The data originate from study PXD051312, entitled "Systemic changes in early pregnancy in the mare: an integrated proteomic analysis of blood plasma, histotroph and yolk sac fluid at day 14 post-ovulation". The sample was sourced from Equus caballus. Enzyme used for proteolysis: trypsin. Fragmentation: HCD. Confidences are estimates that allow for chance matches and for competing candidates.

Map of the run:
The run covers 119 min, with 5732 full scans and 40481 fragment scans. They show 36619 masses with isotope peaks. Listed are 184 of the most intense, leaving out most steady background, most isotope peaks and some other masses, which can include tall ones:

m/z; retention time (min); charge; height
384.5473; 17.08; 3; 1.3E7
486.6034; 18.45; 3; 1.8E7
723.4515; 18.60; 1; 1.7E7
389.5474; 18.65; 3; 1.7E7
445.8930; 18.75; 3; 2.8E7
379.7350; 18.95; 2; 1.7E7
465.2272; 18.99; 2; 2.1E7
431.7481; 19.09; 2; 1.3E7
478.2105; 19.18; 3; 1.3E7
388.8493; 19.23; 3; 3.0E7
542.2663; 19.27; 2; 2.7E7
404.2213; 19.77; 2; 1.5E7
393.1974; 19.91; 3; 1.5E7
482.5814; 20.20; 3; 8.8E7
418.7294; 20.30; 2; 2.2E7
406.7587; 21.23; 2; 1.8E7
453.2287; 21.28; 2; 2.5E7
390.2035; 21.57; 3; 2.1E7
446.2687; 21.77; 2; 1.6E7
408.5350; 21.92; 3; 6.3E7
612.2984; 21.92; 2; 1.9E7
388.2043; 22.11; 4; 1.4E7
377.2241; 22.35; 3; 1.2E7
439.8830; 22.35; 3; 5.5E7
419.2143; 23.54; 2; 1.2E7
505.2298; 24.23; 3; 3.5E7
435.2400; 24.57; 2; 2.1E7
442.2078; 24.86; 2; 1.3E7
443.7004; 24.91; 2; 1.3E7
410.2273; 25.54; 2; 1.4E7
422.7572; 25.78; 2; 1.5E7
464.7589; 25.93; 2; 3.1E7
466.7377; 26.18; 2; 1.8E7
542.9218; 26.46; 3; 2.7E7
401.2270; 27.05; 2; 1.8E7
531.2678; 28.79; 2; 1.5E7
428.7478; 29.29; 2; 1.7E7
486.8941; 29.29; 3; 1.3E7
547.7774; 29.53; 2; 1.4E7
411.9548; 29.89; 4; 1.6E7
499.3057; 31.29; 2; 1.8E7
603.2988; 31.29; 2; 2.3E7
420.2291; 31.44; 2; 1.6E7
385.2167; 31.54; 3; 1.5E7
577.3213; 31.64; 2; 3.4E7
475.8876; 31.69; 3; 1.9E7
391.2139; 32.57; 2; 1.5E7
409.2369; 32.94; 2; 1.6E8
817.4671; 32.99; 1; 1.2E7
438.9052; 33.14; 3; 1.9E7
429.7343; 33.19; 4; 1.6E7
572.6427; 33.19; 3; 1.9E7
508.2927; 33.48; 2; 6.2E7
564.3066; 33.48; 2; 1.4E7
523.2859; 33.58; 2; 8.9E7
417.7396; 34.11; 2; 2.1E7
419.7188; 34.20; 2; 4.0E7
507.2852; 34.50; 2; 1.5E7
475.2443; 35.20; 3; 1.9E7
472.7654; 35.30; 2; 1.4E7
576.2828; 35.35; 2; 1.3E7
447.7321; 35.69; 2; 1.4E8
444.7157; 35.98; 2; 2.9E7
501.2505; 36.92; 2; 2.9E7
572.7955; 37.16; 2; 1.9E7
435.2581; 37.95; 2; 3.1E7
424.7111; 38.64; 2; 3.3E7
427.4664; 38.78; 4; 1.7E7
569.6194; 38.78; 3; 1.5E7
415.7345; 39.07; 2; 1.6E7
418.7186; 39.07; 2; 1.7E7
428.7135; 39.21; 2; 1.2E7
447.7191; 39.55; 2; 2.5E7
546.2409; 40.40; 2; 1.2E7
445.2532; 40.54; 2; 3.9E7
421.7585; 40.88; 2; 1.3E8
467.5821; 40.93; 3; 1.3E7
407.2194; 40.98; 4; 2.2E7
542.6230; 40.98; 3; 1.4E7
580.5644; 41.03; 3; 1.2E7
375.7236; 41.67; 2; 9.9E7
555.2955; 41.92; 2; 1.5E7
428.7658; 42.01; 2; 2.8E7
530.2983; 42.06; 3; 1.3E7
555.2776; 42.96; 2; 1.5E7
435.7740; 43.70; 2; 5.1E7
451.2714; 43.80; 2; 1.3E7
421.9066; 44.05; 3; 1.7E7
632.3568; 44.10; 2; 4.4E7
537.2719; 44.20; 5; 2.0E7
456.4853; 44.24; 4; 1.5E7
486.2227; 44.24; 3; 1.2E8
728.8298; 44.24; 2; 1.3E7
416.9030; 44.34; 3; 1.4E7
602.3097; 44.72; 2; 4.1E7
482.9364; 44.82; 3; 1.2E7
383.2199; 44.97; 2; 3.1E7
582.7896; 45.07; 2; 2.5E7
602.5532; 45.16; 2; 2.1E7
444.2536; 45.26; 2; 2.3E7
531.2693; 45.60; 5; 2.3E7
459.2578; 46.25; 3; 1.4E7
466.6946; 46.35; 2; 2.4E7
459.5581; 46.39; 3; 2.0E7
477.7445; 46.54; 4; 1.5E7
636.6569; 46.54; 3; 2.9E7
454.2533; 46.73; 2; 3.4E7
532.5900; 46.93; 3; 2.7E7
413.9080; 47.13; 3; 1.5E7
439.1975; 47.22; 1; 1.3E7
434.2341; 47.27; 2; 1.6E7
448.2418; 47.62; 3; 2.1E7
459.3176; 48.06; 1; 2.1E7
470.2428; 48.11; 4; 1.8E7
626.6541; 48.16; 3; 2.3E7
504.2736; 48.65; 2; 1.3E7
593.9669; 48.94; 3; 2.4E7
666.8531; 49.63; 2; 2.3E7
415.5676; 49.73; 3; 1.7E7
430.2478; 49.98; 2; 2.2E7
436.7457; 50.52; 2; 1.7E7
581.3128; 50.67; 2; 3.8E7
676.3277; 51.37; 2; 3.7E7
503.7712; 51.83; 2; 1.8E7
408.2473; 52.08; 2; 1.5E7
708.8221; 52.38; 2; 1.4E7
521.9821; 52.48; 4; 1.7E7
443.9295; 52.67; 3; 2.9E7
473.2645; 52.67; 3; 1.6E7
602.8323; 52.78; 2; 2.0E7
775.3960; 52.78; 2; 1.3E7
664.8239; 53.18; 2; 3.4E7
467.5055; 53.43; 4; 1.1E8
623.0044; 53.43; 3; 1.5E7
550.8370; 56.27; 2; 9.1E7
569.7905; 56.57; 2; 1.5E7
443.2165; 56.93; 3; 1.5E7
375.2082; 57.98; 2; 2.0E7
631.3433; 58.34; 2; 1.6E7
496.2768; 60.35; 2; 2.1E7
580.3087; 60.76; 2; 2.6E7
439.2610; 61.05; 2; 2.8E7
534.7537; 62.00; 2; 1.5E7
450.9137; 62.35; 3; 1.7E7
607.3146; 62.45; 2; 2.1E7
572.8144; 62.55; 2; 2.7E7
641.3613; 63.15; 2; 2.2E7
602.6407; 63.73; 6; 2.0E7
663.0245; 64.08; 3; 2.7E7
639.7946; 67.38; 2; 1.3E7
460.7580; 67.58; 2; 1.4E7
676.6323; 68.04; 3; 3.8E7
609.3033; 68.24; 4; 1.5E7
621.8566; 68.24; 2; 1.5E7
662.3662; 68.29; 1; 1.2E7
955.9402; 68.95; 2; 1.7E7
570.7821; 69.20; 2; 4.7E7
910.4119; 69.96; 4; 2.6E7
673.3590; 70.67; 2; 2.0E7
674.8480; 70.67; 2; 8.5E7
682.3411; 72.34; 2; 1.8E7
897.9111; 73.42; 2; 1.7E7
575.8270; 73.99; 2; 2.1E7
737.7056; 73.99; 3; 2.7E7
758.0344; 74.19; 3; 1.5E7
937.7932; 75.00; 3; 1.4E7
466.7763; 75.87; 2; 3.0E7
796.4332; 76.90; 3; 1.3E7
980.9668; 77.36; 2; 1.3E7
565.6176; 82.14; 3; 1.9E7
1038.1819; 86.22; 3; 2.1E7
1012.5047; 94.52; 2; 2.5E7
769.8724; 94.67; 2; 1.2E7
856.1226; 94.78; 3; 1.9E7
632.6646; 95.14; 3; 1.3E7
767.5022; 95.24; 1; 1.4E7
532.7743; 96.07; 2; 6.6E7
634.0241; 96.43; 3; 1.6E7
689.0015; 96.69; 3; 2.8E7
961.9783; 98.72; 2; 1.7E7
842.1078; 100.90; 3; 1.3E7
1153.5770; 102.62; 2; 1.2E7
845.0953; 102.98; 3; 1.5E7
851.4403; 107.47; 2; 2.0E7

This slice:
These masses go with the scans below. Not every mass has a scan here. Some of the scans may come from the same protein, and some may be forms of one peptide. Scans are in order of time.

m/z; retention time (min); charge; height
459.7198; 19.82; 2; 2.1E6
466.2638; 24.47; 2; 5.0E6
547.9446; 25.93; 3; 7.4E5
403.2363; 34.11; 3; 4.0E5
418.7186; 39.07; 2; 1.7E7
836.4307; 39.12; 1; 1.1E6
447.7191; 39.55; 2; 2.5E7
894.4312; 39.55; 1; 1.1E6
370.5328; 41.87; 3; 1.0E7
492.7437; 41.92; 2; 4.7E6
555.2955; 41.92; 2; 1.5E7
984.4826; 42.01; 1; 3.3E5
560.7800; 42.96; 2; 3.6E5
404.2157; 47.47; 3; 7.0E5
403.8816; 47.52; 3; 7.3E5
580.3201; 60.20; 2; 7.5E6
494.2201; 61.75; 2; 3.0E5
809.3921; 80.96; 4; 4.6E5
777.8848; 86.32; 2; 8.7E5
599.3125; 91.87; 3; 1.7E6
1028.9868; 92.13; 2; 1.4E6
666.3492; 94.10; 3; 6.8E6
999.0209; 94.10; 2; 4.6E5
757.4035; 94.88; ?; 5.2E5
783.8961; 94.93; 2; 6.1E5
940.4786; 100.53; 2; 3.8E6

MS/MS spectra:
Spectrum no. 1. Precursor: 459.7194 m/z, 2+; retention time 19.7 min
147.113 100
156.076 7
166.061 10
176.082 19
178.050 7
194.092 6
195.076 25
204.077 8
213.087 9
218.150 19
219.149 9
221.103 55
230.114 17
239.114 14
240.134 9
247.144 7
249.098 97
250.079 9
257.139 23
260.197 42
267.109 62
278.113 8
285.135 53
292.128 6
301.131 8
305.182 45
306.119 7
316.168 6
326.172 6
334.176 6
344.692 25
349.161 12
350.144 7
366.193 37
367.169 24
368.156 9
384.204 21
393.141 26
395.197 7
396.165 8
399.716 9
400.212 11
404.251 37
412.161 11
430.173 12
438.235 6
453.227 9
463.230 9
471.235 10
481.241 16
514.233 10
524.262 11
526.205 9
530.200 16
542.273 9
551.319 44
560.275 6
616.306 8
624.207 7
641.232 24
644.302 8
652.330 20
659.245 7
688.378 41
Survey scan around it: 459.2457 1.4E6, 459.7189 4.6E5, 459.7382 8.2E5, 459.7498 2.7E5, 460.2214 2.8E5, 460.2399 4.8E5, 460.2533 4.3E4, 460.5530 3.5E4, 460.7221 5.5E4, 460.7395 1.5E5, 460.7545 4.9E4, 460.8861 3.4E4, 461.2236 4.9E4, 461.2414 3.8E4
Sequences that fit:
* EHYNDLK | 0.98
Marked peaks:
m/z 147.113: y1
m/z 260.197: y2
m/z 652.330: y5
m/z 395.197: y6^2
m/z 267.109: b2
m/z 430.173: b3
m/z 659.245: b5
m/z 249.098: b2-18
m/z 412.161: b3-18
m/z 526.205: b4-18
m/z 641.232: b5-18
m/z 239.114: a2
m/z 393.141: int(YND)
m/z 530.200: int(HYND)
Probably mixed in: TQHFVSAK/2 at m/z 459.25, with y2 218.150, b2 230.114, y3 305.182, y4 404.251, y5 551.319, y6 688.378

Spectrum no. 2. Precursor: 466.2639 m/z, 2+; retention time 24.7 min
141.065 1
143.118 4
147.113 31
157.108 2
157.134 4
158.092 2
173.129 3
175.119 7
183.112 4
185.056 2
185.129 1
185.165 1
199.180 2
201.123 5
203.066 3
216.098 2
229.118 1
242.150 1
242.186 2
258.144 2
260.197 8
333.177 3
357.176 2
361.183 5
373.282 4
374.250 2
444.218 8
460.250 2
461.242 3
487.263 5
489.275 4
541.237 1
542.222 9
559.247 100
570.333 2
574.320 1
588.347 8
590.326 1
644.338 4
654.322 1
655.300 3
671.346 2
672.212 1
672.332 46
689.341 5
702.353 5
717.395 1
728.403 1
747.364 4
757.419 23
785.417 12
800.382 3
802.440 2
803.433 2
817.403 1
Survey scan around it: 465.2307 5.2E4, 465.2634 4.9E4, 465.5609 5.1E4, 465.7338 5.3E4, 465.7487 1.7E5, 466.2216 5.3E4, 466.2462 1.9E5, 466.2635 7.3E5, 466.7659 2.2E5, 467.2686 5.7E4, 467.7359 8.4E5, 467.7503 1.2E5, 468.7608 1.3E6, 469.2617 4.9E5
Sequences that fit:
* RASEDLLK | 0.95
Marked peaks:
m/z 147.113: y1
m/z 260.197: y2
m/z 373.282: y3
m/z 444.218: b4
m/z 559.247: b5
m/z 672.332: b6
m/z 785.417: b7
m/z 242.186: y2-18
m/z 541.237: b5-18
m/z 542.222: b5-17
m/z 654.322: b6-18
m/z 655.300: b6-17
m/z 644.338: a6
m/z 757.419: a7
m/z 201.123: int(DL-28)
m/z 229.118: int(DL)

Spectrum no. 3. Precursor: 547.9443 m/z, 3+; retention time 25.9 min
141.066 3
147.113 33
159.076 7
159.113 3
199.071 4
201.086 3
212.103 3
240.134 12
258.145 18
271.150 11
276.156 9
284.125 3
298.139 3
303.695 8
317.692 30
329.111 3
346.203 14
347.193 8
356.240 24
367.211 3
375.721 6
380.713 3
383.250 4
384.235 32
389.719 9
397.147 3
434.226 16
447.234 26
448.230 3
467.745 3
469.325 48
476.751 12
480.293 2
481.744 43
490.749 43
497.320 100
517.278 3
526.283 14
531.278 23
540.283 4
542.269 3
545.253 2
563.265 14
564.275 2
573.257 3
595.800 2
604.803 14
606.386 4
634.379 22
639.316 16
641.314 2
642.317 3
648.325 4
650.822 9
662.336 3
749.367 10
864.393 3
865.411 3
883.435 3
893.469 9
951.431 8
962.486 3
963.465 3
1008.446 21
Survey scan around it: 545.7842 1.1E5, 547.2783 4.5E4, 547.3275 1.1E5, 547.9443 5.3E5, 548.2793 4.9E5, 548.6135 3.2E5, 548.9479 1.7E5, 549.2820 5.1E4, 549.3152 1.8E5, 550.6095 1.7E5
Sequences that fit:
* RNIIHGSDSVESAEK | 0.99
Marked peaks:
m/z 147.113: y1
m/z 276.156: y2
m/z 347.193: y3
m/z 434.226: y4
m/z 563.265: y5
m/z 662.336: y6
m/z 749.367: y7
m/z 864.393: y8
m/z 951.431: y9
m/z 1008.446: y10
m/z 573.257: y11^2
m/z 271.150: b2
m/z 384.235: b3
m/z 497.320: b4
m/z 634.379: b5
m/z 317.692: b5^2
m/z 346.203: b6^2
m/z 389.719: b7^2
m/z 893.469: b8
m/z 447.234: b8^2
m/z 490.749: b9^2
m/z 540.283: b10^2
m/z 604.803: b11^2
m/z 648.325: b12^2
m/z 258.145: y2-18
m/z 545.253: y5-18
m/z 367.211: b3-17
m/z 480.293: b4-17
m/z 380.713: b7-18^2
m/z 962.486: b9-18
m/z 963.465: b9-17
m/z 481.744: b9-18^2
m/z 531.278: b10-18^2
m/z 595.800: b11-18^2
m/z 639.316: b12-18^2
m/z 356.240: a3
m/z 469.325: a4
m/z 606.386: a5
m/z 542.269: parent-17^3
m/z 141.066: int(SA-18)
m/z 159.076: int(SA)
m/z 201.086: int(AE)
m/z 397.147: int(HGSD)

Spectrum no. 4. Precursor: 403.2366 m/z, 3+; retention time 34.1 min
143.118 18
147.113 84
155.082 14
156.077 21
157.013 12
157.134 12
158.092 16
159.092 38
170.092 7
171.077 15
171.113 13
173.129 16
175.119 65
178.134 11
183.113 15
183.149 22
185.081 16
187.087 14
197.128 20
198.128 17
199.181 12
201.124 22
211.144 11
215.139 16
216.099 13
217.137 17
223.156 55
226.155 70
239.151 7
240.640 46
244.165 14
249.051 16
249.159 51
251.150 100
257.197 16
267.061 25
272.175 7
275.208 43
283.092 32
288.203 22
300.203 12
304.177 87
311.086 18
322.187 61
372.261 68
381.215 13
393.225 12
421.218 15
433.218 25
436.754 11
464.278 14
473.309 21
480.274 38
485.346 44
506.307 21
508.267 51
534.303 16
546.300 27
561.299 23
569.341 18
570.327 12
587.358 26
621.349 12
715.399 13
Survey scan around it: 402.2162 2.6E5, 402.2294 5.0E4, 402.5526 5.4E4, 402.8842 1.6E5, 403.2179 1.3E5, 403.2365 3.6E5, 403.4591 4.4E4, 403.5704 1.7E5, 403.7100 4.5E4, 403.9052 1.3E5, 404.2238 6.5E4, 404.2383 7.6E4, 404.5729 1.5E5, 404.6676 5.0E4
Sequences that fit:
* HLAWINTPKK | 0.99
Marked peaks:
m/z 147.113: y1
m/z 275.208: y2
m/z 372.261: y3
m/z 473.309: y4
m/z 587.358: y5
m/z 251.150: b2
m/z 322.187: b3
m/z 508.267: b4
m/z 621.349: b5
m/z 257.197: y2-18
m/z 569.341: y5-18
m/z 570.327: y5-17
m/z 304.177: b3-18
m/z 223.156: a2
m/z 480.274: a4
m/z 159.092: Imm-W

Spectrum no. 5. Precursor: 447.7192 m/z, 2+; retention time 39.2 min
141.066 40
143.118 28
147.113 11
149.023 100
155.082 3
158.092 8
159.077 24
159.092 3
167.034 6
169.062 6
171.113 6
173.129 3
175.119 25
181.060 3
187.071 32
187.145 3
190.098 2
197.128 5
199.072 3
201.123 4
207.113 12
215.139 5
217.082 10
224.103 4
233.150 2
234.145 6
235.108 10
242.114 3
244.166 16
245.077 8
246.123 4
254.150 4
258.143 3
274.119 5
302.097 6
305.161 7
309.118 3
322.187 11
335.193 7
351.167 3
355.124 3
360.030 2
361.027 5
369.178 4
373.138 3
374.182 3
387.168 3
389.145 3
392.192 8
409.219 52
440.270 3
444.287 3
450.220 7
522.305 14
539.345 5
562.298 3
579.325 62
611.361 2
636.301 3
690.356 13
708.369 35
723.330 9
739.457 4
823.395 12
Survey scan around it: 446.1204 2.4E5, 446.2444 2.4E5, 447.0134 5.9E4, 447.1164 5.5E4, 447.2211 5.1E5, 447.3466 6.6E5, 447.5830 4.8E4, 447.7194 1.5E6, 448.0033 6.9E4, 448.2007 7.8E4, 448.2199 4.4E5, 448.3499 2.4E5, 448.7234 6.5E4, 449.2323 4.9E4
Sequences that fit:
* ADEGISFR | 0.99
Marked peaks:
m/z 175.119: y1
m/z 322.187: y2
m/z 409.219: y3
m/z 522.305: y4
m/z 579.325: y5
m/z 708.369: y6
m/z 823.395: y7
m/z 187.071: b2
m/z 373.138: b4
m/z 158.092: y1-17
m/z 305.161: y2-17
m/z 392.192: y3-17
m/z 562.298: y5-17
m/z 690.356: y6-18
m/z 169.062: b2-18
m/z 355.124: b4-18
m/z 159.077: a2
m/z 143.118: int(GI-28)
m/z 171.113: int(GI)
m/z 173.129: int(IS-28)
m/z 201.123: int(IS)
m/z 207.113: int(SF-28)
m/z 217.082: int(DE-28)
m/z 235.108: int(SF)
m/z 245.077: int(DE)
m/z 258.143: int(GIS)
m/z 302.097: int(DEG)

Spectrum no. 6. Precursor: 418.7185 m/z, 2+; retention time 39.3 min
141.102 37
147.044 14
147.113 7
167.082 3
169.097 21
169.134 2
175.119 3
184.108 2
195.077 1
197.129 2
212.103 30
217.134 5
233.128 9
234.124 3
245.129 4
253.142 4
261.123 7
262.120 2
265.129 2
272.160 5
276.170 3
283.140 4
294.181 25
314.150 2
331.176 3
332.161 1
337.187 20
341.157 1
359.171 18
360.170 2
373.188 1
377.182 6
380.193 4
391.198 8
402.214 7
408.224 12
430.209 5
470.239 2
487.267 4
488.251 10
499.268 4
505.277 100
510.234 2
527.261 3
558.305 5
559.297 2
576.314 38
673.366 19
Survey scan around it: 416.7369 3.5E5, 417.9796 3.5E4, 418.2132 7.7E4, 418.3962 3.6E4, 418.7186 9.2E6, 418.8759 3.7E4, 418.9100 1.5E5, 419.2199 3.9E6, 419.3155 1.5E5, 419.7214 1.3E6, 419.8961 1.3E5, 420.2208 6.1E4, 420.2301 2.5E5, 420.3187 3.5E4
Sequences that fit:
* YPAPNFK | 0.99
Marked peaks:
m/z 147.113: y1
m/z 294.181: y2
m/z 408.224: y3
m/z 505.277: y4
m/z 253.142: y4^2
m/z 576.314: y5
m/z 673.366: y6
m/z 337.187: y6^2
m/z 261.123: b2
m/z 332.161: b3
m/z 276.170: y2-18
m/z 391.198: y3-17
m/z 487.267: y4-18
m/z 488.251: y4-17
m/z 314.150: b3-18
m/z 233.128: a2
m/z 141.102: int(PA-28)
m/z 169.097: int(PA)
m/z 184.108: int(PN-28)
m/z 212.103: int(PN)
m/z 234.124: int(NF-28)
m/z 262.120: int(NF)
m/z 283.140: int(APN)
m/z 359.171: int(PNF)
m/z 380.193: int(PAPN)
m/z 430.209: int(APNF)
m/z 527.261: int(PAPNF)

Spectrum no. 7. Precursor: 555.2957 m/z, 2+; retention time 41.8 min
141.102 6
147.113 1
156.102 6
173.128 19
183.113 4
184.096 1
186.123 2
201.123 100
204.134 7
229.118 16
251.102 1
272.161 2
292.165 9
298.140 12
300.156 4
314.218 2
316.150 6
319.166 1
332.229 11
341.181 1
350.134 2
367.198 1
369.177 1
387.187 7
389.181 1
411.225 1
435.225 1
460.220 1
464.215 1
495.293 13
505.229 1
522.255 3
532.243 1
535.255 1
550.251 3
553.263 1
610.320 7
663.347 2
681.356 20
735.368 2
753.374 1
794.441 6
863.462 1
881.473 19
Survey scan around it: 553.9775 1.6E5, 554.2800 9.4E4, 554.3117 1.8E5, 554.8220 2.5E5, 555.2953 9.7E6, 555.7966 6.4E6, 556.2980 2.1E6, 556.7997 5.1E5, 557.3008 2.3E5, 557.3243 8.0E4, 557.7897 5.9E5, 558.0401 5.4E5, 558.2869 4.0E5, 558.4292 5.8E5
Sequences that fit:
* DISLADYKGK | 0.99
Marked peaks:
m/z 147.113: y1
m/z 204.134: y2
m/z 332.229: y3
m/z 495.293: y4
m/z 610.320: y5
m/z 681.356: y6
m/z 341.181: y6^2
m/z 794.441: y7
m/z 881.473: y8
m/z 229.118: b2
m/z 316.150: b3
m/z 186.123: y2-18
m/z 314.218: y3-18
m/z 663.347: y6-18
m/z 863.462: y8-18
m/z 298.140: b3-18
m/z 411.225: b4-18
m/z 201.123: a2
m/z 272.161: int(SLA)
m/z 292.165: int(YK)
m/z 300.156: int(LAD)
m/z 350.134: int(ADY)
m/z 387.187: int(SLAD)
m/z 464.215: int(DYKG)

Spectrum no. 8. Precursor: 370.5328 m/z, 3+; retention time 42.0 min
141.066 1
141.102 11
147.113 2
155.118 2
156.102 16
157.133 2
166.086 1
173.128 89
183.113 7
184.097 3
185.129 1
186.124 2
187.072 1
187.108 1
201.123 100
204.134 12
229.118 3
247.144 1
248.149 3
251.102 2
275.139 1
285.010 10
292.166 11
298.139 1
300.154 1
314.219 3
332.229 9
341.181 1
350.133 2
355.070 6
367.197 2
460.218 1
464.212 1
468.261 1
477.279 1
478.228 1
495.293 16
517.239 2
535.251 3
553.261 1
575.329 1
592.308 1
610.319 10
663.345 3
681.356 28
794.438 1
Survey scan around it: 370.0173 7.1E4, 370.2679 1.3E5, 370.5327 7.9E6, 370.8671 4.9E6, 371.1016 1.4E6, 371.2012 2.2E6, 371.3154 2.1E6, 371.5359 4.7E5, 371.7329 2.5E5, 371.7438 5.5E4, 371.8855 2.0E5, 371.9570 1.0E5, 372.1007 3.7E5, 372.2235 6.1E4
The same neutral mass as scan 7, in a different charge state and at about the same time. The peaks in common include scan 7's y1, y2, y3, y4, y5, y6, y6^2 and y7.
Sequences that fit:
* DISLADYKGK | 0.99
Marked peaks:
m/z 147.113: y1
m/z 204.134: y2
m/z 332.229: y3
m/z 495.293: y4
m/z 248.149: y4^2
m/z 610.319: y5
m/z 681.356: y6
m/z 341.181: y6^2
m/z 794.438: y7
m/z 229.118: b2
m/z 186.124: y2-18
m/z 187.108: y2-17
m/z 314.219: y3-18
m/z 477.279: y4-18
m/z 592.308: y5-18
m/z 663.345: y6-18
m/z 298.139: b3-18
m/z 201.123: a2
m/z 157.133: int(LA-28)
m/z 185.129: int(LA)
m/z 187.072: int(AD)
m/z 292.166: int(YK)
m/z 300.154: int(LAD)
m/z 350.133: int(ADY)
m/z 464.212: int(DYKG)
m/z 478.228: int(ADYK)

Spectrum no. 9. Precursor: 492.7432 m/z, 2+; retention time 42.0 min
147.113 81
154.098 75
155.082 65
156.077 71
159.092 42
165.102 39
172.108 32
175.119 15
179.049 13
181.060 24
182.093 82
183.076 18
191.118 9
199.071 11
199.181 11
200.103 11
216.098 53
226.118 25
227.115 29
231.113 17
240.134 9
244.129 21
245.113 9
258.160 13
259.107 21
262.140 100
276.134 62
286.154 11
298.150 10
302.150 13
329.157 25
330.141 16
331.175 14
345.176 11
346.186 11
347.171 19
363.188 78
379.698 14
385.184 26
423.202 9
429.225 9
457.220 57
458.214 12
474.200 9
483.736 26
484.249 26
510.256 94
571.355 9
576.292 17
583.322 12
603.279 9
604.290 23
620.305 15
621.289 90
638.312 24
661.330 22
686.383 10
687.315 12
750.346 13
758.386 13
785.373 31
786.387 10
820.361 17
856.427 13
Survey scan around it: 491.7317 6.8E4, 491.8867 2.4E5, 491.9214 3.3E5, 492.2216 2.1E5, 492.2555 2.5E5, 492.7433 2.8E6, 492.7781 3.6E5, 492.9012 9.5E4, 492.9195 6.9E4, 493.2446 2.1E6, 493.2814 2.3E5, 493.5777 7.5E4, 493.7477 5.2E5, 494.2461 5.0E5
Sequences that fit:
* QAFQFTDK | 0.99
Marked peaks:
m/z 147.113: y1
m/z 262.140: y2
m/z 363.188: y3
m/z 510.256: y4
m/z 638.312: y5
m/z 856.427: y7
m/z 200.103: b2
m/z 347.171: b3
m/z 244.129: y2-18
m/z 245.113: y2-17
m/z 345.176: y3-18
m/z 620.305: y5-18
m/z 621.289: y5-17
m/z 182.093: b2-18
m/z 183.076: b2-17
m/z 329.157: b3-18
m/z 330.141: b3-17
m/z 457.220: b4-18
m/z 604.290: b5-18
m/z 820.361: b7-18
m/z 172.108: a2
m/z 483.736: parent-18^2
m/z 276.134: int(FQ)
m/z 423.202: int(FQF)

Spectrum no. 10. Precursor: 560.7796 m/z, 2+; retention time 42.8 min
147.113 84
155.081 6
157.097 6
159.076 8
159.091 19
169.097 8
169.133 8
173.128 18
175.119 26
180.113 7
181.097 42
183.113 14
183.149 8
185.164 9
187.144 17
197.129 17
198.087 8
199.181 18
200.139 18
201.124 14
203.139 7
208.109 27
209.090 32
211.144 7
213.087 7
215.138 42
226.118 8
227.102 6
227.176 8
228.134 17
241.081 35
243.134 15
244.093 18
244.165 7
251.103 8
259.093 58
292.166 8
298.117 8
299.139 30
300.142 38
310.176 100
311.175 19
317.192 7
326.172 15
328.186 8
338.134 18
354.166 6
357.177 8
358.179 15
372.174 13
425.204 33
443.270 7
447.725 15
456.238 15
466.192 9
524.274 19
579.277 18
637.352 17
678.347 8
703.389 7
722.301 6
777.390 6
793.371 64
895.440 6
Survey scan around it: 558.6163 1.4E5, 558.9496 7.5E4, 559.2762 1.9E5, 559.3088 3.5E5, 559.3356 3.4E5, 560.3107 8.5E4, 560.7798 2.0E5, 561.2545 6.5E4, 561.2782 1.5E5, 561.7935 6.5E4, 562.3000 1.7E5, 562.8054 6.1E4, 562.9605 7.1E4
Sequences that fit:
* QPEELVDYK | 0.99
Marked peaks:
m/z 147.113: y1
m/z 310.176: y2
m/z 425.204: y3
m/z 524.274: y4
m/z 637.352: y5
m/z 895.440: y7
m/z 226.118: b2
m/z 292.166: y2-18
m/z 208.109: b2-18
m/z 209.090: b2-17
m/z 338.134: b3-17
m/z 466.192: b4-18
m/z 579.277: b5-18
m/z 678.347: b6-18
m/z 793.371: b7-18
m/z 328.186: int(LVD)
m/z 354.166: int(EEL-18)
m/z 372.174: int(EEL)

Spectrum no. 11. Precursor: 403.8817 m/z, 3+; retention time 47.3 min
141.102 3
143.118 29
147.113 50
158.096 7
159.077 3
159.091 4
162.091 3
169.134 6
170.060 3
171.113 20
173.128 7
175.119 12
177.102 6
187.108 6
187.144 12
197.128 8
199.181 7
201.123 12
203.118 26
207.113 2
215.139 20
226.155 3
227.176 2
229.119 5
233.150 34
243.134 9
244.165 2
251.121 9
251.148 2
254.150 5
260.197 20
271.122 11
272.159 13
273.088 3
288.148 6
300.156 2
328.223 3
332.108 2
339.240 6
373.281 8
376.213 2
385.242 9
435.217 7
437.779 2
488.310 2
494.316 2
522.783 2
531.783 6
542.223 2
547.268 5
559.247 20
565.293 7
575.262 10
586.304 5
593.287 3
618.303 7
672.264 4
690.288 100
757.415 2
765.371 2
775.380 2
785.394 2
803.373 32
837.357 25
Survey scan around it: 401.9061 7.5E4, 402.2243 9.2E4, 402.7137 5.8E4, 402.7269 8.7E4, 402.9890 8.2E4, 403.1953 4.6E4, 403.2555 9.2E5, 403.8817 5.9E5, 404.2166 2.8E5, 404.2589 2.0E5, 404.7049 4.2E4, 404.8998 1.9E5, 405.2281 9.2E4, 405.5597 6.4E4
Compared with scan 2, this peptide measures about 278.11 Da heavier. Recurring here: that scan's y1, y2 and y3. Moved by the same mass: that scan's b5 to 837.357 (b7 here).
Sequences that fit:
* FMRASEDLLK | 0.99
Marked peaks:
m/z 147.113: y1
m/z 260.197: y2
m/z 373.281: y3
m/z 187.144: y3^2
m/z 488.310: y4
m/z 531.783: y9^2
m/z 435.217: b3
m/z 593.287: b5
m/z 837.357: b7
m/z 757.415: y7-18
m/z 522.783: y9-18^2
m/z 251.121: a2
m/z 565.293: a5
m/z 332.108: int(SED)

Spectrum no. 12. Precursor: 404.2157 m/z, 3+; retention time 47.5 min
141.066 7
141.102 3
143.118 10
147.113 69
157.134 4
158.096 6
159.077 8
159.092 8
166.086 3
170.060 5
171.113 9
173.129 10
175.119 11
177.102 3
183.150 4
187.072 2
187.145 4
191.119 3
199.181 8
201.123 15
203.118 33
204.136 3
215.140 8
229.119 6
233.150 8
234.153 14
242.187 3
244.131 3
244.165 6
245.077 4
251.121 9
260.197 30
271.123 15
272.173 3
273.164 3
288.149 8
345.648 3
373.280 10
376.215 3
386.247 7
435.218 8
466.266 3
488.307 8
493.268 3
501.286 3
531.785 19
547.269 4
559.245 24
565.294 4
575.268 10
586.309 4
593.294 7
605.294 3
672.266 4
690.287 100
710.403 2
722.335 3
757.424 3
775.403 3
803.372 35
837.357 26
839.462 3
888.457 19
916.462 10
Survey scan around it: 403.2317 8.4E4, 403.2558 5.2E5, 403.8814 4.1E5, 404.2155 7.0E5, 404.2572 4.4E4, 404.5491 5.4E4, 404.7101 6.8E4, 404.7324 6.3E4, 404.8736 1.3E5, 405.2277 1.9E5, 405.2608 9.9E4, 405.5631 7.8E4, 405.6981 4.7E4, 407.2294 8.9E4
Sequences that fit:
* FMRASEDLLK isolated at M+1 | 0.99
Marked peaks:
m/z 147.113: y1
m/z 260.197: y2
m/z 373.280: y3
m/z 187.145: y3^2
m/z 488.307: y4
m/z 466.266: y8^2
m/z 531.785: y9^2
m/z 435.218: b3
m/z 593.294: b5
m/z 722.335: b6
m/z 837.357: b7
m/z 242.187: y2-18
m/z 575.268: b5-18
m/z 251.121: a2
m/z 565.294: a5

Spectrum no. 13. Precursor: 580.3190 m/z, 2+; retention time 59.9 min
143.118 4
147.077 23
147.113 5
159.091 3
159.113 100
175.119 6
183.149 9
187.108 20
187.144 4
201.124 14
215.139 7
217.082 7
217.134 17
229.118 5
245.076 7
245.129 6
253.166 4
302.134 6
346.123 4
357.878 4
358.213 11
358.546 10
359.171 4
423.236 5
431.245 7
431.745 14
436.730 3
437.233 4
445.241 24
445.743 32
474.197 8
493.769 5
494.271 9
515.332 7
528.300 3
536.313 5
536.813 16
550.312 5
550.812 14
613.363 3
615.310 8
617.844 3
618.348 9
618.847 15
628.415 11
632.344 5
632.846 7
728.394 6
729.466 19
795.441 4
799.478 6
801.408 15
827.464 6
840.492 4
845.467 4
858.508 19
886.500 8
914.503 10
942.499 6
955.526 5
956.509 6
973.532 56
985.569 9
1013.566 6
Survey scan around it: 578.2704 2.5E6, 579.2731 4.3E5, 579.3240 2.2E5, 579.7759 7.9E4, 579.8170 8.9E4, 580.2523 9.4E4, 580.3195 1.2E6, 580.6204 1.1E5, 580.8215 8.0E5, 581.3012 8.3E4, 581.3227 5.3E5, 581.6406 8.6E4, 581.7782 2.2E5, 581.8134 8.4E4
Sequences that fit:
* SVDETLRLVQ | 0.99
Marked peaks:
m/z 147.077: y1
m/z 515.332: y4
m/z 628.415: y5
m/z 729.466: y6
m/z 858.508: y7
m/z 973.532: y8
m/z 187.108: b2
m/z 302.134: b3
m/z 801.408: b7
m/z 914.503: b8
m/z 1013.566: b9
m/z 229.118: y2-17
m/z 840.492: y7-18
m/z 955.526: y8-18
m/z 956.509: y8-17
m/z 159.113: a2
m/z 886.500: a8
m/z 985.569: a9
m/z 187.144: int(TL-28)
m/z 215.139: int(TL)
m/z 217.082: int(DE-28)
m/z 245.076: int(DE)
m/z 346.123: int(DET)

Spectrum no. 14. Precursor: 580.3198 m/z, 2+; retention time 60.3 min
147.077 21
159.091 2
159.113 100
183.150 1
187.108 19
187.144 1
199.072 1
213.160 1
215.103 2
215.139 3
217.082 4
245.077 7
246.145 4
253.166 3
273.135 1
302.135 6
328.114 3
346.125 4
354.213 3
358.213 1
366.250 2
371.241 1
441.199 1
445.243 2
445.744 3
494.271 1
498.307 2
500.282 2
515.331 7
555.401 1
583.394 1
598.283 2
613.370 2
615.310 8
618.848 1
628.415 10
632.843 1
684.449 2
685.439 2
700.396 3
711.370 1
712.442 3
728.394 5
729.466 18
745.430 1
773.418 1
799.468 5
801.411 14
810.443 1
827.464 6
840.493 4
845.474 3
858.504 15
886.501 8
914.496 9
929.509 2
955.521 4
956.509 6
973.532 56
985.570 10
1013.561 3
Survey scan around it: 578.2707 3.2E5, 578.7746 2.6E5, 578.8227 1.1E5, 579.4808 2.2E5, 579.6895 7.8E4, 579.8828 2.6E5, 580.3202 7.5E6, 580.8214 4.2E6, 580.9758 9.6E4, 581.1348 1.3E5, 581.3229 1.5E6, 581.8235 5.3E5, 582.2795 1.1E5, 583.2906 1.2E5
The same precursor as scan 13 and at about the same time. Recurring here: scan 13's b8, b9, y1, y4, y5, y6, y7 and y8.
Sequences that fit:
* SVDETLRLVQ | 0.99
Marked peaks:
m/z 147.077: y1
m/z 246.145: y2
m/z 515.331: y4
m/z 628.415: y5
m/z 729.466: y6
m/z 858.504: y7
m/z 973.532: y8
m/z 187.108: b2
m/z 302.135: b3
m/z 801.411: b7
m/z 914.496: b8
m/z 1013.561: b9
m/z 498.307: y4-17
m/z 712.442: y6-17
m/z 840.493: y7-18
m/z 955.521: y8-18
m/z 956.509: y8-17
m/z 159.113: a2
m/z 773.418: a7
m/z 886.501: a8
m/z 985.570: a9
m/z 187.144: int(TL-28)
m/z 213.160: int(LV)
m/z 215.103: int(VD)
m/z 215.139: int(TL)
m/z 217.082: int(DE-28)
m/z 245.077: int(DE)
m/z 328.114: int(DET-18)
m/z 346.125: int(DET)
m/z 371.241: int(TLR)
m/z 500.282: int(ETLR)

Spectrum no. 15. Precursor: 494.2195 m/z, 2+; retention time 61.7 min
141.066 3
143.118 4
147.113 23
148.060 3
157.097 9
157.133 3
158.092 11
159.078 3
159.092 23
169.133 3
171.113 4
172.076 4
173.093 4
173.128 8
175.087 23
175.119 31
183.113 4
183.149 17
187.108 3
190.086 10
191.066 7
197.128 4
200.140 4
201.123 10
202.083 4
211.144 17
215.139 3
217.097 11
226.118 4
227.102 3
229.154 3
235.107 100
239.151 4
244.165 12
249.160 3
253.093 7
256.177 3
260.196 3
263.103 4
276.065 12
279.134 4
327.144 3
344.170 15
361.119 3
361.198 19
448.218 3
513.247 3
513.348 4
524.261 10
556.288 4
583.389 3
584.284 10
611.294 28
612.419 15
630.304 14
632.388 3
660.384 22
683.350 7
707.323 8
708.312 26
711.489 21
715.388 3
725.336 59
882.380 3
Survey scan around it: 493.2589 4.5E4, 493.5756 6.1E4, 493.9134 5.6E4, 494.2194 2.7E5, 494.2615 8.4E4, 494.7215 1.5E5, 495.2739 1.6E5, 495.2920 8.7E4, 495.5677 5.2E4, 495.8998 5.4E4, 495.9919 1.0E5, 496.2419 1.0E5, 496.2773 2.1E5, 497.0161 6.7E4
Sequences that fit:
* DFNSYWR | 0.99
Marked peaks:
m/z 175.119: y1
m/z 361.198: y2
m/z 524.261: y3
m/z 611.294: y4
m/z 725.336: y5
m/z 263.103: b2
m/z 158.092: y1-17
m/z 344.170: y2-17
m/z 707.323: y5-18
m/z 708.312: y5-17
m/z 235.107: a2
m/z 202.083: int(NS)
m/z 159.092: Imm-W

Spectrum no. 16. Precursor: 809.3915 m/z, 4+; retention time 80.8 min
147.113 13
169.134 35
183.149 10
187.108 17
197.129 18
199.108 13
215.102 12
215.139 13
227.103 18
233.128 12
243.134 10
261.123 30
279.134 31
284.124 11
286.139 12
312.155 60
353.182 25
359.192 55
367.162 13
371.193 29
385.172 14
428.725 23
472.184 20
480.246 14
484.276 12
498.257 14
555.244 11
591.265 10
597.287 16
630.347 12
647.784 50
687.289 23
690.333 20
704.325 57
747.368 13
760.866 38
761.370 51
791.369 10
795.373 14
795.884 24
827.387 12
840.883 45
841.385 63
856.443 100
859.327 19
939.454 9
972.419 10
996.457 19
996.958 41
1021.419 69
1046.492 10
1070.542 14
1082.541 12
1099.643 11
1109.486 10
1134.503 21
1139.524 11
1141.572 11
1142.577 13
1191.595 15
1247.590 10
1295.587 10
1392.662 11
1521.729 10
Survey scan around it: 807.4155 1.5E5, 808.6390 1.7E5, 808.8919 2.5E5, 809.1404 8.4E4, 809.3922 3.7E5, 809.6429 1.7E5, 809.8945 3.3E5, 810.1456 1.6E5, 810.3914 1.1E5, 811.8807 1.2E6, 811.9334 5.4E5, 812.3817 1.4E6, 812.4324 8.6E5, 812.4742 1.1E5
Sequences that fit:
* TC[Carbamidomethyl]RGPDGDLHANLLC[Carbamidomethyl]PVDVADVPEGTLPDK isolated at M+3 | 0.99
Marked peaks:
m/z 147.113: y1
m/z 359.192: y3
m/z 630.347: y6
m/z 856.443: y8
m/z 428.725: y8^2
m/z 1070.542: y10
m/z 1141.572: y11
m/z 687.289: b6
m/z 859.327: b8
m/z 972.419: b9
m/z 1109.486: b10
m/z 555.244: b10^2
m/z 647.784: b12^2
m/z 704.325: b13^2
m/z 760.866: b14^2
m/z 840.883: b15^2
m/z 996.457: b18^2
m/z 371.193: y7-18^2
m/z 284.124: int(PEG)
m/z 286.139: int(GDL)
m/z 312.155: int(PVD)
m/z 385.172: int(PEGT)
m/z 472.184: int(C[Carbamidomethyl]PVD)
m/z 498.257: int(PEGTL)
m/z 597.287: int(PVDVAD)
m/z 761.370: b14^2 M+1
m/z 841.385: b15^2 M+1
m/z 996.958: b18^2 M+1
m/z 1142.577: y11 M+1

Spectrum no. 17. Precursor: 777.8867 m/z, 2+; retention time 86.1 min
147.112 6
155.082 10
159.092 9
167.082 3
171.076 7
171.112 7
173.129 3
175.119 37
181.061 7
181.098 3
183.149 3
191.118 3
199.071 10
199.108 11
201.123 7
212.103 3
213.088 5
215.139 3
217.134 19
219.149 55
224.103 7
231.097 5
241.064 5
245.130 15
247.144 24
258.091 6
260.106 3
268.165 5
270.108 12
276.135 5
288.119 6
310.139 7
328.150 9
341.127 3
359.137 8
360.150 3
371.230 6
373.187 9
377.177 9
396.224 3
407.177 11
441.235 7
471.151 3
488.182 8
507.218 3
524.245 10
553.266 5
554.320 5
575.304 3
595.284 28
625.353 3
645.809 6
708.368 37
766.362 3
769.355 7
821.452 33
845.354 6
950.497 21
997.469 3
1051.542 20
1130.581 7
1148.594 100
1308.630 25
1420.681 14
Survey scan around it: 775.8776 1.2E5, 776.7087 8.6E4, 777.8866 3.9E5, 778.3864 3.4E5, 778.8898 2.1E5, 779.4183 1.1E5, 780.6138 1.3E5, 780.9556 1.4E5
Sequences that fit:
* FVC[Carbamidomethyl]PTEIIAFSDR | 0.99
Marked peaks:
m/z 175.119: y1
m/z 377.177: y3
m/z 524.245: y4
m/z 595.284: y5
m/z 708.368: y6
m/z 821.452: y7
m/z 950.497: y8
m/z 1051.542: y9
m/z 1148.594: y10
m/z 1308.630: y11
m/z 247.144: b2
m/z 407.177: b3
m/z 360.150: y3-17
m/z 507.218: y4-17
m/z 1130.581: y10-18
m/z 645.809: y11-18^2
m/z 219.149: a2
m/z 171.112: int(PT-28)
m/z 181.098: int(PT-18)
m/z 199.108: int(PT)
m/z 213.088: int(TE-18)
m/z 231.097: int(TE)
m/z 258.091: int(C[Carbamidomethyl]P)
m/z 260.106: int(VC[Carbamidomethyl])
m/z 310.139: int(PTE-18)
m/z 328.150: int(PTE)
m/z 341.127: int(C[Carbamidomethyl]PT-18)
m/z 359.137: int(C[Carbamidomethyl]PT)
m/z 441.235: int(PTEI)
m/z 488.182: int(C[Carbamidomethyl]PTE)
m/z 554.320: int(PTEII)
m/z 625.353: int(PTEIIA)

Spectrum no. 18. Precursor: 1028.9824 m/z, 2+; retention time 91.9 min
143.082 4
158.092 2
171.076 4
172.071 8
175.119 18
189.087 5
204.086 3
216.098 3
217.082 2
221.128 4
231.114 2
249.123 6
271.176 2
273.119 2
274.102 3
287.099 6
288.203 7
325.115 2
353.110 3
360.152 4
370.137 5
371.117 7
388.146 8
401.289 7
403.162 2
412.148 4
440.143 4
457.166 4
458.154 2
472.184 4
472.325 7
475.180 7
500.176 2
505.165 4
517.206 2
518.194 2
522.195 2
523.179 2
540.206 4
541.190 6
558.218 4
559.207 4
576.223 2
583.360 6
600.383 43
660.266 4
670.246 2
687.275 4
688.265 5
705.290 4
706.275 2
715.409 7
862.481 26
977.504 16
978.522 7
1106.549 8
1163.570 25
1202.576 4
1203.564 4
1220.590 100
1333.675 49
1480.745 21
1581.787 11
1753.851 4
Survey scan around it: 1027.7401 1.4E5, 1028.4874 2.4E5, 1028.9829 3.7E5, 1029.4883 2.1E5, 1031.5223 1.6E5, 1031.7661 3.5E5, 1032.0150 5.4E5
Sequences that fit: not identified
Seems to contain ions of: STNGDTFLGGEDFDQALLR/2 at m/z 1028.48, with y1 175.119, b2 189.087, y2 288.203, b4 360.152, y3 401.289, y4 472.325, b5 475.180, b6 576.223, y5 600.383, y6 715.409, y7 862.481, y8 977.504, y9 1106.549, y10 1163.570, y11 1220.590, y12 1333.675, y13 1480.745, y14 1581.787

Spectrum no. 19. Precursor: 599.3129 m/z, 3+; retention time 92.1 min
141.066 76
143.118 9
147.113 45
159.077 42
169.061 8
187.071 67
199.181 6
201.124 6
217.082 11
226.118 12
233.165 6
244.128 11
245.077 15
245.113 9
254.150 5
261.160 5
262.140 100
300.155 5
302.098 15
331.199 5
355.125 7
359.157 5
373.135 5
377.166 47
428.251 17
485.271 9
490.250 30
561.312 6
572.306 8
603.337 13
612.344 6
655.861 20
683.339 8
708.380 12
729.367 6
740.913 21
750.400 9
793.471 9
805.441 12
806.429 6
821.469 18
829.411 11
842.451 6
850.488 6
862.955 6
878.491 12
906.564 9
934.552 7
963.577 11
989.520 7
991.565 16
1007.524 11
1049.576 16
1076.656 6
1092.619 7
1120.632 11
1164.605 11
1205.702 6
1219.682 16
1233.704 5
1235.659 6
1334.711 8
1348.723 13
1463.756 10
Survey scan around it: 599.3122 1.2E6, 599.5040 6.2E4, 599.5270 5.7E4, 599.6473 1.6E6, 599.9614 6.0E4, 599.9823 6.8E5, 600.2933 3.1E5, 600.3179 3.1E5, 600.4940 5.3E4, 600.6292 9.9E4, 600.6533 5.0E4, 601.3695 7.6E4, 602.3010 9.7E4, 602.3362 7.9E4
Sequences that fit:
* ADEGISFRGLFIIDDK | 0.99
Marked peaks:
m/z 147.113: y1
m/z 262.140: y2
m/z 377.166: y3
m/z 490.250: y4
m/z 603.337: y5
m/z 750.400: y6
m/z 612.344: y10^2
m/z 655.861: y11^2
m/z 740.913: y13^2
m/z 805.441: y14^2
m/z 862.955: y15^2
m/z 187.071: b2
m/z 373.135: b4
m/z 244.128: y2-18
m/z 245.113: y2-17
m/z 359.157: y3-18
m/z 169.061: b2-18
m/z 355.125: b4-18
m/z 159.077: a2
m/z 201.124: int(IS)
m/z 217.082: int(DE-28)
m/z 233.165: int(LF-28)
m/z 245.077: int(DE)
m/z 261.160: int(LF)
m/z 300.155: int(EGI)
m/z 302.098: int(DEG)

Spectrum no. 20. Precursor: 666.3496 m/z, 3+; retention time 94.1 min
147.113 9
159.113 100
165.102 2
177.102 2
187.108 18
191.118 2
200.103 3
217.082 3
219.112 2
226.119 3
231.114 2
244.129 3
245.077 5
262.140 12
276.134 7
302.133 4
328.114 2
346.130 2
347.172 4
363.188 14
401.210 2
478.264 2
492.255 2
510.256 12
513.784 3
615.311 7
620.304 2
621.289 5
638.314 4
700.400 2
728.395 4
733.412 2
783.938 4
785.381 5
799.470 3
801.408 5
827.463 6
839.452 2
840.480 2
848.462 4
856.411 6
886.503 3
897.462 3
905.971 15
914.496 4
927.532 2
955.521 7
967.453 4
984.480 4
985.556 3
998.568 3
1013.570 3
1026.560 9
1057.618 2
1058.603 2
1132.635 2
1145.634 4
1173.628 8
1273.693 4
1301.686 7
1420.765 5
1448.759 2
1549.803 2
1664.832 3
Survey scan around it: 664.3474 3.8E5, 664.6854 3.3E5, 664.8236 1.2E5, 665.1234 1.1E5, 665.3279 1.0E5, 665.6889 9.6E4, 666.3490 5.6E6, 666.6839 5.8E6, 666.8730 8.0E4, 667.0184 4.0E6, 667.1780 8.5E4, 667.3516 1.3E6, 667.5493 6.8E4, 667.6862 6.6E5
Against scan 14, this peptide measures about 837.40 Da heavier. Shared peaks include scan 14's b2, b3, b7, b8 and b9. Moved by the same mass: scan 14's y1 to 984.480 (y8 here).
Sequences that fit:
* SVDETLRLVQAFQFTDK | 0.99
Marked peaks:
m/z 147.113: y1
m/z 262.140: y2
m/z 363.188: y3
m/z 510.256: y4
m/z 638.314: y5
m/z 785.381: y6
m/z 856.411: y7
m/z 984.480: y8
m/z 733.412: y12^2
m/z 783.938: y13^2
m/z 848.462: y14^2
m/z 905.971: y15^2
m/z 187.108: b2
m/z 302.133: b3
m/z 801.408: b7
m/z 401.210: b7^2
m/z 914.496: b8
m/z 1013.570: b9
m/z 244.129: y2-18
m/z 620.304: y5-18
m/z 621.289: y5-17
m/z 967.453: y8-17
m/z 839.452: y14-18^2
m/z 897.462: b8-17
m/z 159.113: a2
m/z 886.503: a8
m/z 191.118: int(AF-28)
m/z 200.103: int(QA)
m/z 217.082: int(TD)
m/z 219.112: int(AF)
m/z 245.077: int(DE)
m/z 276.134: int(FQ)
m/z 347.172: int(QAF)

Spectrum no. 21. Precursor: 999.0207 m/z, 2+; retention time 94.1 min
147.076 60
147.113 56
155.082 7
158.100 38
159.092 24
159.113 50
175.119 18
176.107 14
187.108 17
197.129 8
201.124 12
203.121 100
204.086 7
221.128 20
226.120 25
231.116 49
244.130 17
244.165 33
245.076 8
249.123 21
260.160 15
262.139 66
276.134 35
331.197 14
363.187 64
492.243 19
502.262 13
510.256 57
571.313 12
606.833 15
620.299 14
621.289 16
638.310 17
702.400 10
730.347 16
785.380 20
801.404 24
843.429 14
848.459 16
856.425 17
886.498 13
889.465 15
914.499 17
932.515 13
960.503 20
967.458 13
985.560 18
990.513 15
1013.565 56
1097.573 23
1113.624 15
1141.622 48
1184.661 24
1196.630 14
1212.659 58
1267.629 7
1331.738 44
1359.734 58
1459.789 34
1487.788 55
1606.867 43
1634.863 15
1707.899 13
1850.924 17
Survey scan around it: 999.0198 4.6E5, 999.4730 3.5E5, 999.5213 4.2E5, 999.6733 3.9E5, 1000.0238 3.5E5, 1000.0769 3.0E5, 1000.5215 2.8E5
Same neutral mass as scan 20, in a different charge state and at about the same time. Shared peaks include that scan's y1, y2, y3, y4, y5, y6, y7 and y14^2.
Sequences that fit:
* SVDETLRLVQAFQFTDK | 0.99
Marked peaks:
m/z 147.113: y1
m/z 262.139: y2
m/z 363.187: y3
m/z 510.256: y4
m/z 638.310: y5
m/z 785.380: y6
m/z 856.425: y7
m/z 1196.630: y10
m/z 848.459: y14^2
m/z 187.108: b2
m/z 801.404: b7
m/z 914.499: b8
m/z 1013.565: b9
m/z 1141.622: b10
m/z 571.313: b10^2
m/z 1212.659: b11
m/z 606.833: b11^2
m/z 1359.734: b12
m/z 1487.788: b13
m/z 1634.863: b14
m/z 1850.924: b16
m/z 244.130: y2-18
m/z 492.243: y4-18
m/z 620.299: y5-18
m/z 621.289: y5-17
m/z 967.458: y8-17
m/z 159.113: a2
m/z 886.498: a8
m/z 1113.624: a10
m/z 1184.661: a11
m/z 1331.738: a12
m/z 1459.789: a13
m/z 1606.867: a14
m/z 990.513: parent-17^2
m/z 221.128: int(FT-28)
m/z 245.076: int(DE)
m/z 249.123: int(FT)
m/z 276.134: int(FQ)

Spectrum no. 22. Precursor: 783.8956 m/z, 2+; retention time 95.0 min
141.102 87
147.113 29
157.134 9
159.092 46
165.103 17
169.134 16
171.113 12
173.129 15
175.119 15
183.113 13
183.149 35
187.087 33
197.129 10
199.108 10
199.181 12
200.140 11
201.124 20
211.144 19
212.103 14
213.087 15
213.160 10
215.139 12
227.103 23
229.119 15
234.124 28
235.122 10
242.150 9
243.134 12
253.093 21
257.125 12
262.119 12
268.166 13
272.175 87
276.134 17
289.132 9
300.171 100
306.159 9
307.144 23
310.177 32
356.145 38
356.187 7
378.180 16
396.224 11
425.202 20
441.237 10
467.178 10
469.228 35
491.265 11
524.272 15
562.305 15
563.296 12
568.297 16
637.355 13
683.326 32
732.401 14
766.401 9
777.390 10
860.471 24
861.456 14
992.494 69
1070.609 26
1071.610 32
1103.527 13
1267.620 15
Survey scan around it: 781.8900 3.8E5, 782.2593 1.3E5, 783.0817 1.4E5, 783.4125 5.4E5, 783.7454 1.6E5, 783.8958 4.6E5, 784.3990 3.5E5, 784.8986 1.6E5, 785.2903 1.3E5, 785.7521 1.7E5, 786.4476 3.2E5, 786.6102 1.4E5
Against scan 10, this peptide measures about 446.23 Da heavier. Recurring here: that scan's y1, y2, y3, y4 and y5.
Sequences that fit:
* LWFQPEELVDYK | 0.99
Marked peaks:
m/z 147.113: y1
m/z 310.177: y2
m/z 425.202: y3
m/z 524.272: y4
m/z 637.355: y5
m/z 766.401: y6
m/z 992.494: y8
m/z 1267.620: y10
m/z 300.171: b2
m/z 1103.527: y9-17
m/z 272.175: a2
m/z 356.145: int(PEE)
m/z 469.228: int(PEEL)
m/z 568.297: int(PEELV)
m/z 683.326: int(PEELVD)
m/z 159.092: Imm-W

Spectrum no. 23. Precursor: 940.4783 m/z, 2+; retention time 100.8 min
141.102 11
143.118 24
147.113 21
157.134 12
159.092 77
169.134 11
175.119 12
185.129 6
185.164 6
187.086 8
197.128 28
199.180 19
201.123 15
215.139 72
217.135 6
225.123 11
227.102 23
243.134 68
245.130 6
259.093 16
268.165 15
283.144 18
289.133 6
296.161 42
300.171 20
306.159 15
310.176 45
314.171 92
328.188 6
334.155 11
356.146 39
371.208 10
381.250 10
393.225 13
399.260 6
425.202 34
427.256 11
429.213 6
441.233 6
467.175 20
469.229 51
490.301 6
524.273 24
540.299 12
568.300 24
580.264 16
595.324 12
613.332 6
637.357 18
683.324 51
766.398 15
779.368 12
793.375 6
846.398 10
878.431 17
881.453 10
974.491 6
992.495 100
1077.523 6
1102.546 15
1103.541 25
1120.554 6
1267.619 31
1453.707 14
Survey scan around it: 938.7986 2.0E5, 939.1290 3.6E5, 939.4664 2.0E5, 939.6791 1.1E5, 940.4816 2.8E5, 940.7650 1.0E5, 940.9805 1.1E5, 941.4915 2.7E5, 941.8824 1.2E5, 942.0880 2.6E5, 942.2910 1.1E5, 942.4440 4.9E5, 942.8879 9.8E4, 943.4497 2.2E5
Compared with scan 22, this peptide measures about 313.17 Da heavier. Shared peaks include scan 22's y1, y2, y3, y4, y5, y6, y8 and y10. Shifted by that mass: scan 22's b2 to 613.332 (b5 here).
Sequences that fit:
* EIALWFQPEELVDYK | 0.99
Marked peaks:
m/z 147.113: y1
m/z 310.176: y2
m/z 425.202: y3
m/z 524.273: y4
m/z 637.357: y5
m/z 766.398: y6
m/z 992.495: y8
m/z 1120.554: y9
m/z 1267.619: y10
m/z 1453.707: y11
m/z 243.134: b2
m/z 314.171: b3
m/z 427.256: b4
m/z 613.332: b5
m/z 974.491: y8-18
m/z 1102.546: y9-18
m/z 225.123: b2-18
m/z 296.161: b3-18
m/z 595.324: b5-18
m/z 215.139: a2
m/z 399.260: a4
m/z 157.134: int(IA-28)
m/z 185.129: int(IA)
m/z 227.102: int(PE)
m/z 259.093: int(EE)
m/z 300.171: int(LW)
m/z 306.159: int(WF-28)
m/z 328.188: int(LVD)
m/z 334.155: int(WF)
m/z 356.146: int(PEE)
m/z 371.208: int(ALW)
m/z 469.229: int(PEEL)
m/z 568.300: int(PEELV)
m/z 683.324: int(PEELVD)
m/z 159.092: Imm-W

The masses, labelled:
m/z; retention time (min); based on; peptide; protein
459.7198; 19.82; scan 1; EHYNDLK; NME1
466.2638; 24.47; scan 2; RASEDLLK; NME1
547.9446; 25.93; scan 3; RNIIHGSDSVESAEK; NME1
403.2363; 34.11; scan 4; HLAWINTPKK; PRDX1
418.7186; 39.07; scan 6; YPAPNFK; PRDX1
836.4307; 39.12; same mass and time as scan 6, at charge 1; YPAPNFK; PRDX1
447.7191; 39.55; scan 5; ADEGISFR; PRDX1
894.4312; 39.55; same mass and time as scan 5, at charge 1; ADEGISFR; PRDX1
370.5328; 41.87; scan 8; DISLADYKGK; PRDX1
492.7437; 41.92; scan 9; QAFQFTDK; PRDX1
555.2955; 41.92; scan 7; DISLADYKGK; PRDX1
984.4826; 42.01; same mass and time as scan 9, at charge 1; QAFQFTDK; PRDX1
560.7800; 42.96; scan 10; QPEELVDYK; NME1
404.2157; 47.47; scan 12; FMRASEDLLK isolated at M+1; NME1
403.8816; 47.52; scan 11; FMRASEDLLK; NME1
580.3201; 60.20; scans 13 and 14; SVDETLRLVQ; PRDX1
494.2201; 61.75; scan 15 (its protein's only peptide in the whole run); DFNSYWR; IDS (rests on one peptide)
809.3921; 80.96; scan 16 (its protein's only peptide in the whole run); TC[Carbamidomethyl]RGPDGDLHANLLC[Carbamidomethyl]PVDVADVPEGTLPDK isolated at M+3; IDS (rests on one peptide)
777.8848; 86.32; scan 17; FVC[Carbamidomethyl]PTEIIAFSDR; PRDX1
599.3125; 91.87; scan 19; ADEGISFRGLFIIDDK; PRDX1
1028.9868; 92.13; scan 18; unlabelled; -
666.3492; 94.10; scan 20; SVDETLRLVQAFQFTDK; PRDX1
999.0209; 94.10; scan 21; SVDETLRLVQAFQFTDK; PRDX1
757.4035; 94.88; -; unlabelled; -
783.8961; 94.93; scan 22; LWFQPEELVDYK; NME1
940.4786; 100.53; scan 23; EIALWFQPEELVDYK; NME1

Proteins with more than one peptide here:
- Scans 1, 2, 3, 10, 11, 12, 22 and 23: 7 peptides of Nucleoside diphosphate kinase (NME1, A0A9L0RRS1). These scans cover residues 268-284 and 342-371 of its 380 residues.
- Scans 4, 5, 6, 7, 8, 9, 13, 14, 17, 19, 20 and 21: 9 peptides of Peroxiredoxin-1 (PRDX1, F6S6J4). These scans cover residues 10-16, 28-37, 50-62, 84-93, 121-136 and 152-168 of its 199 residues.
- Scans 15 and 16: 2 peptides of Iduronate 2-sulfatase (IDS, A0A3Q2I943). These scans cover residues 102-108 and 168-197 of its 548 residues.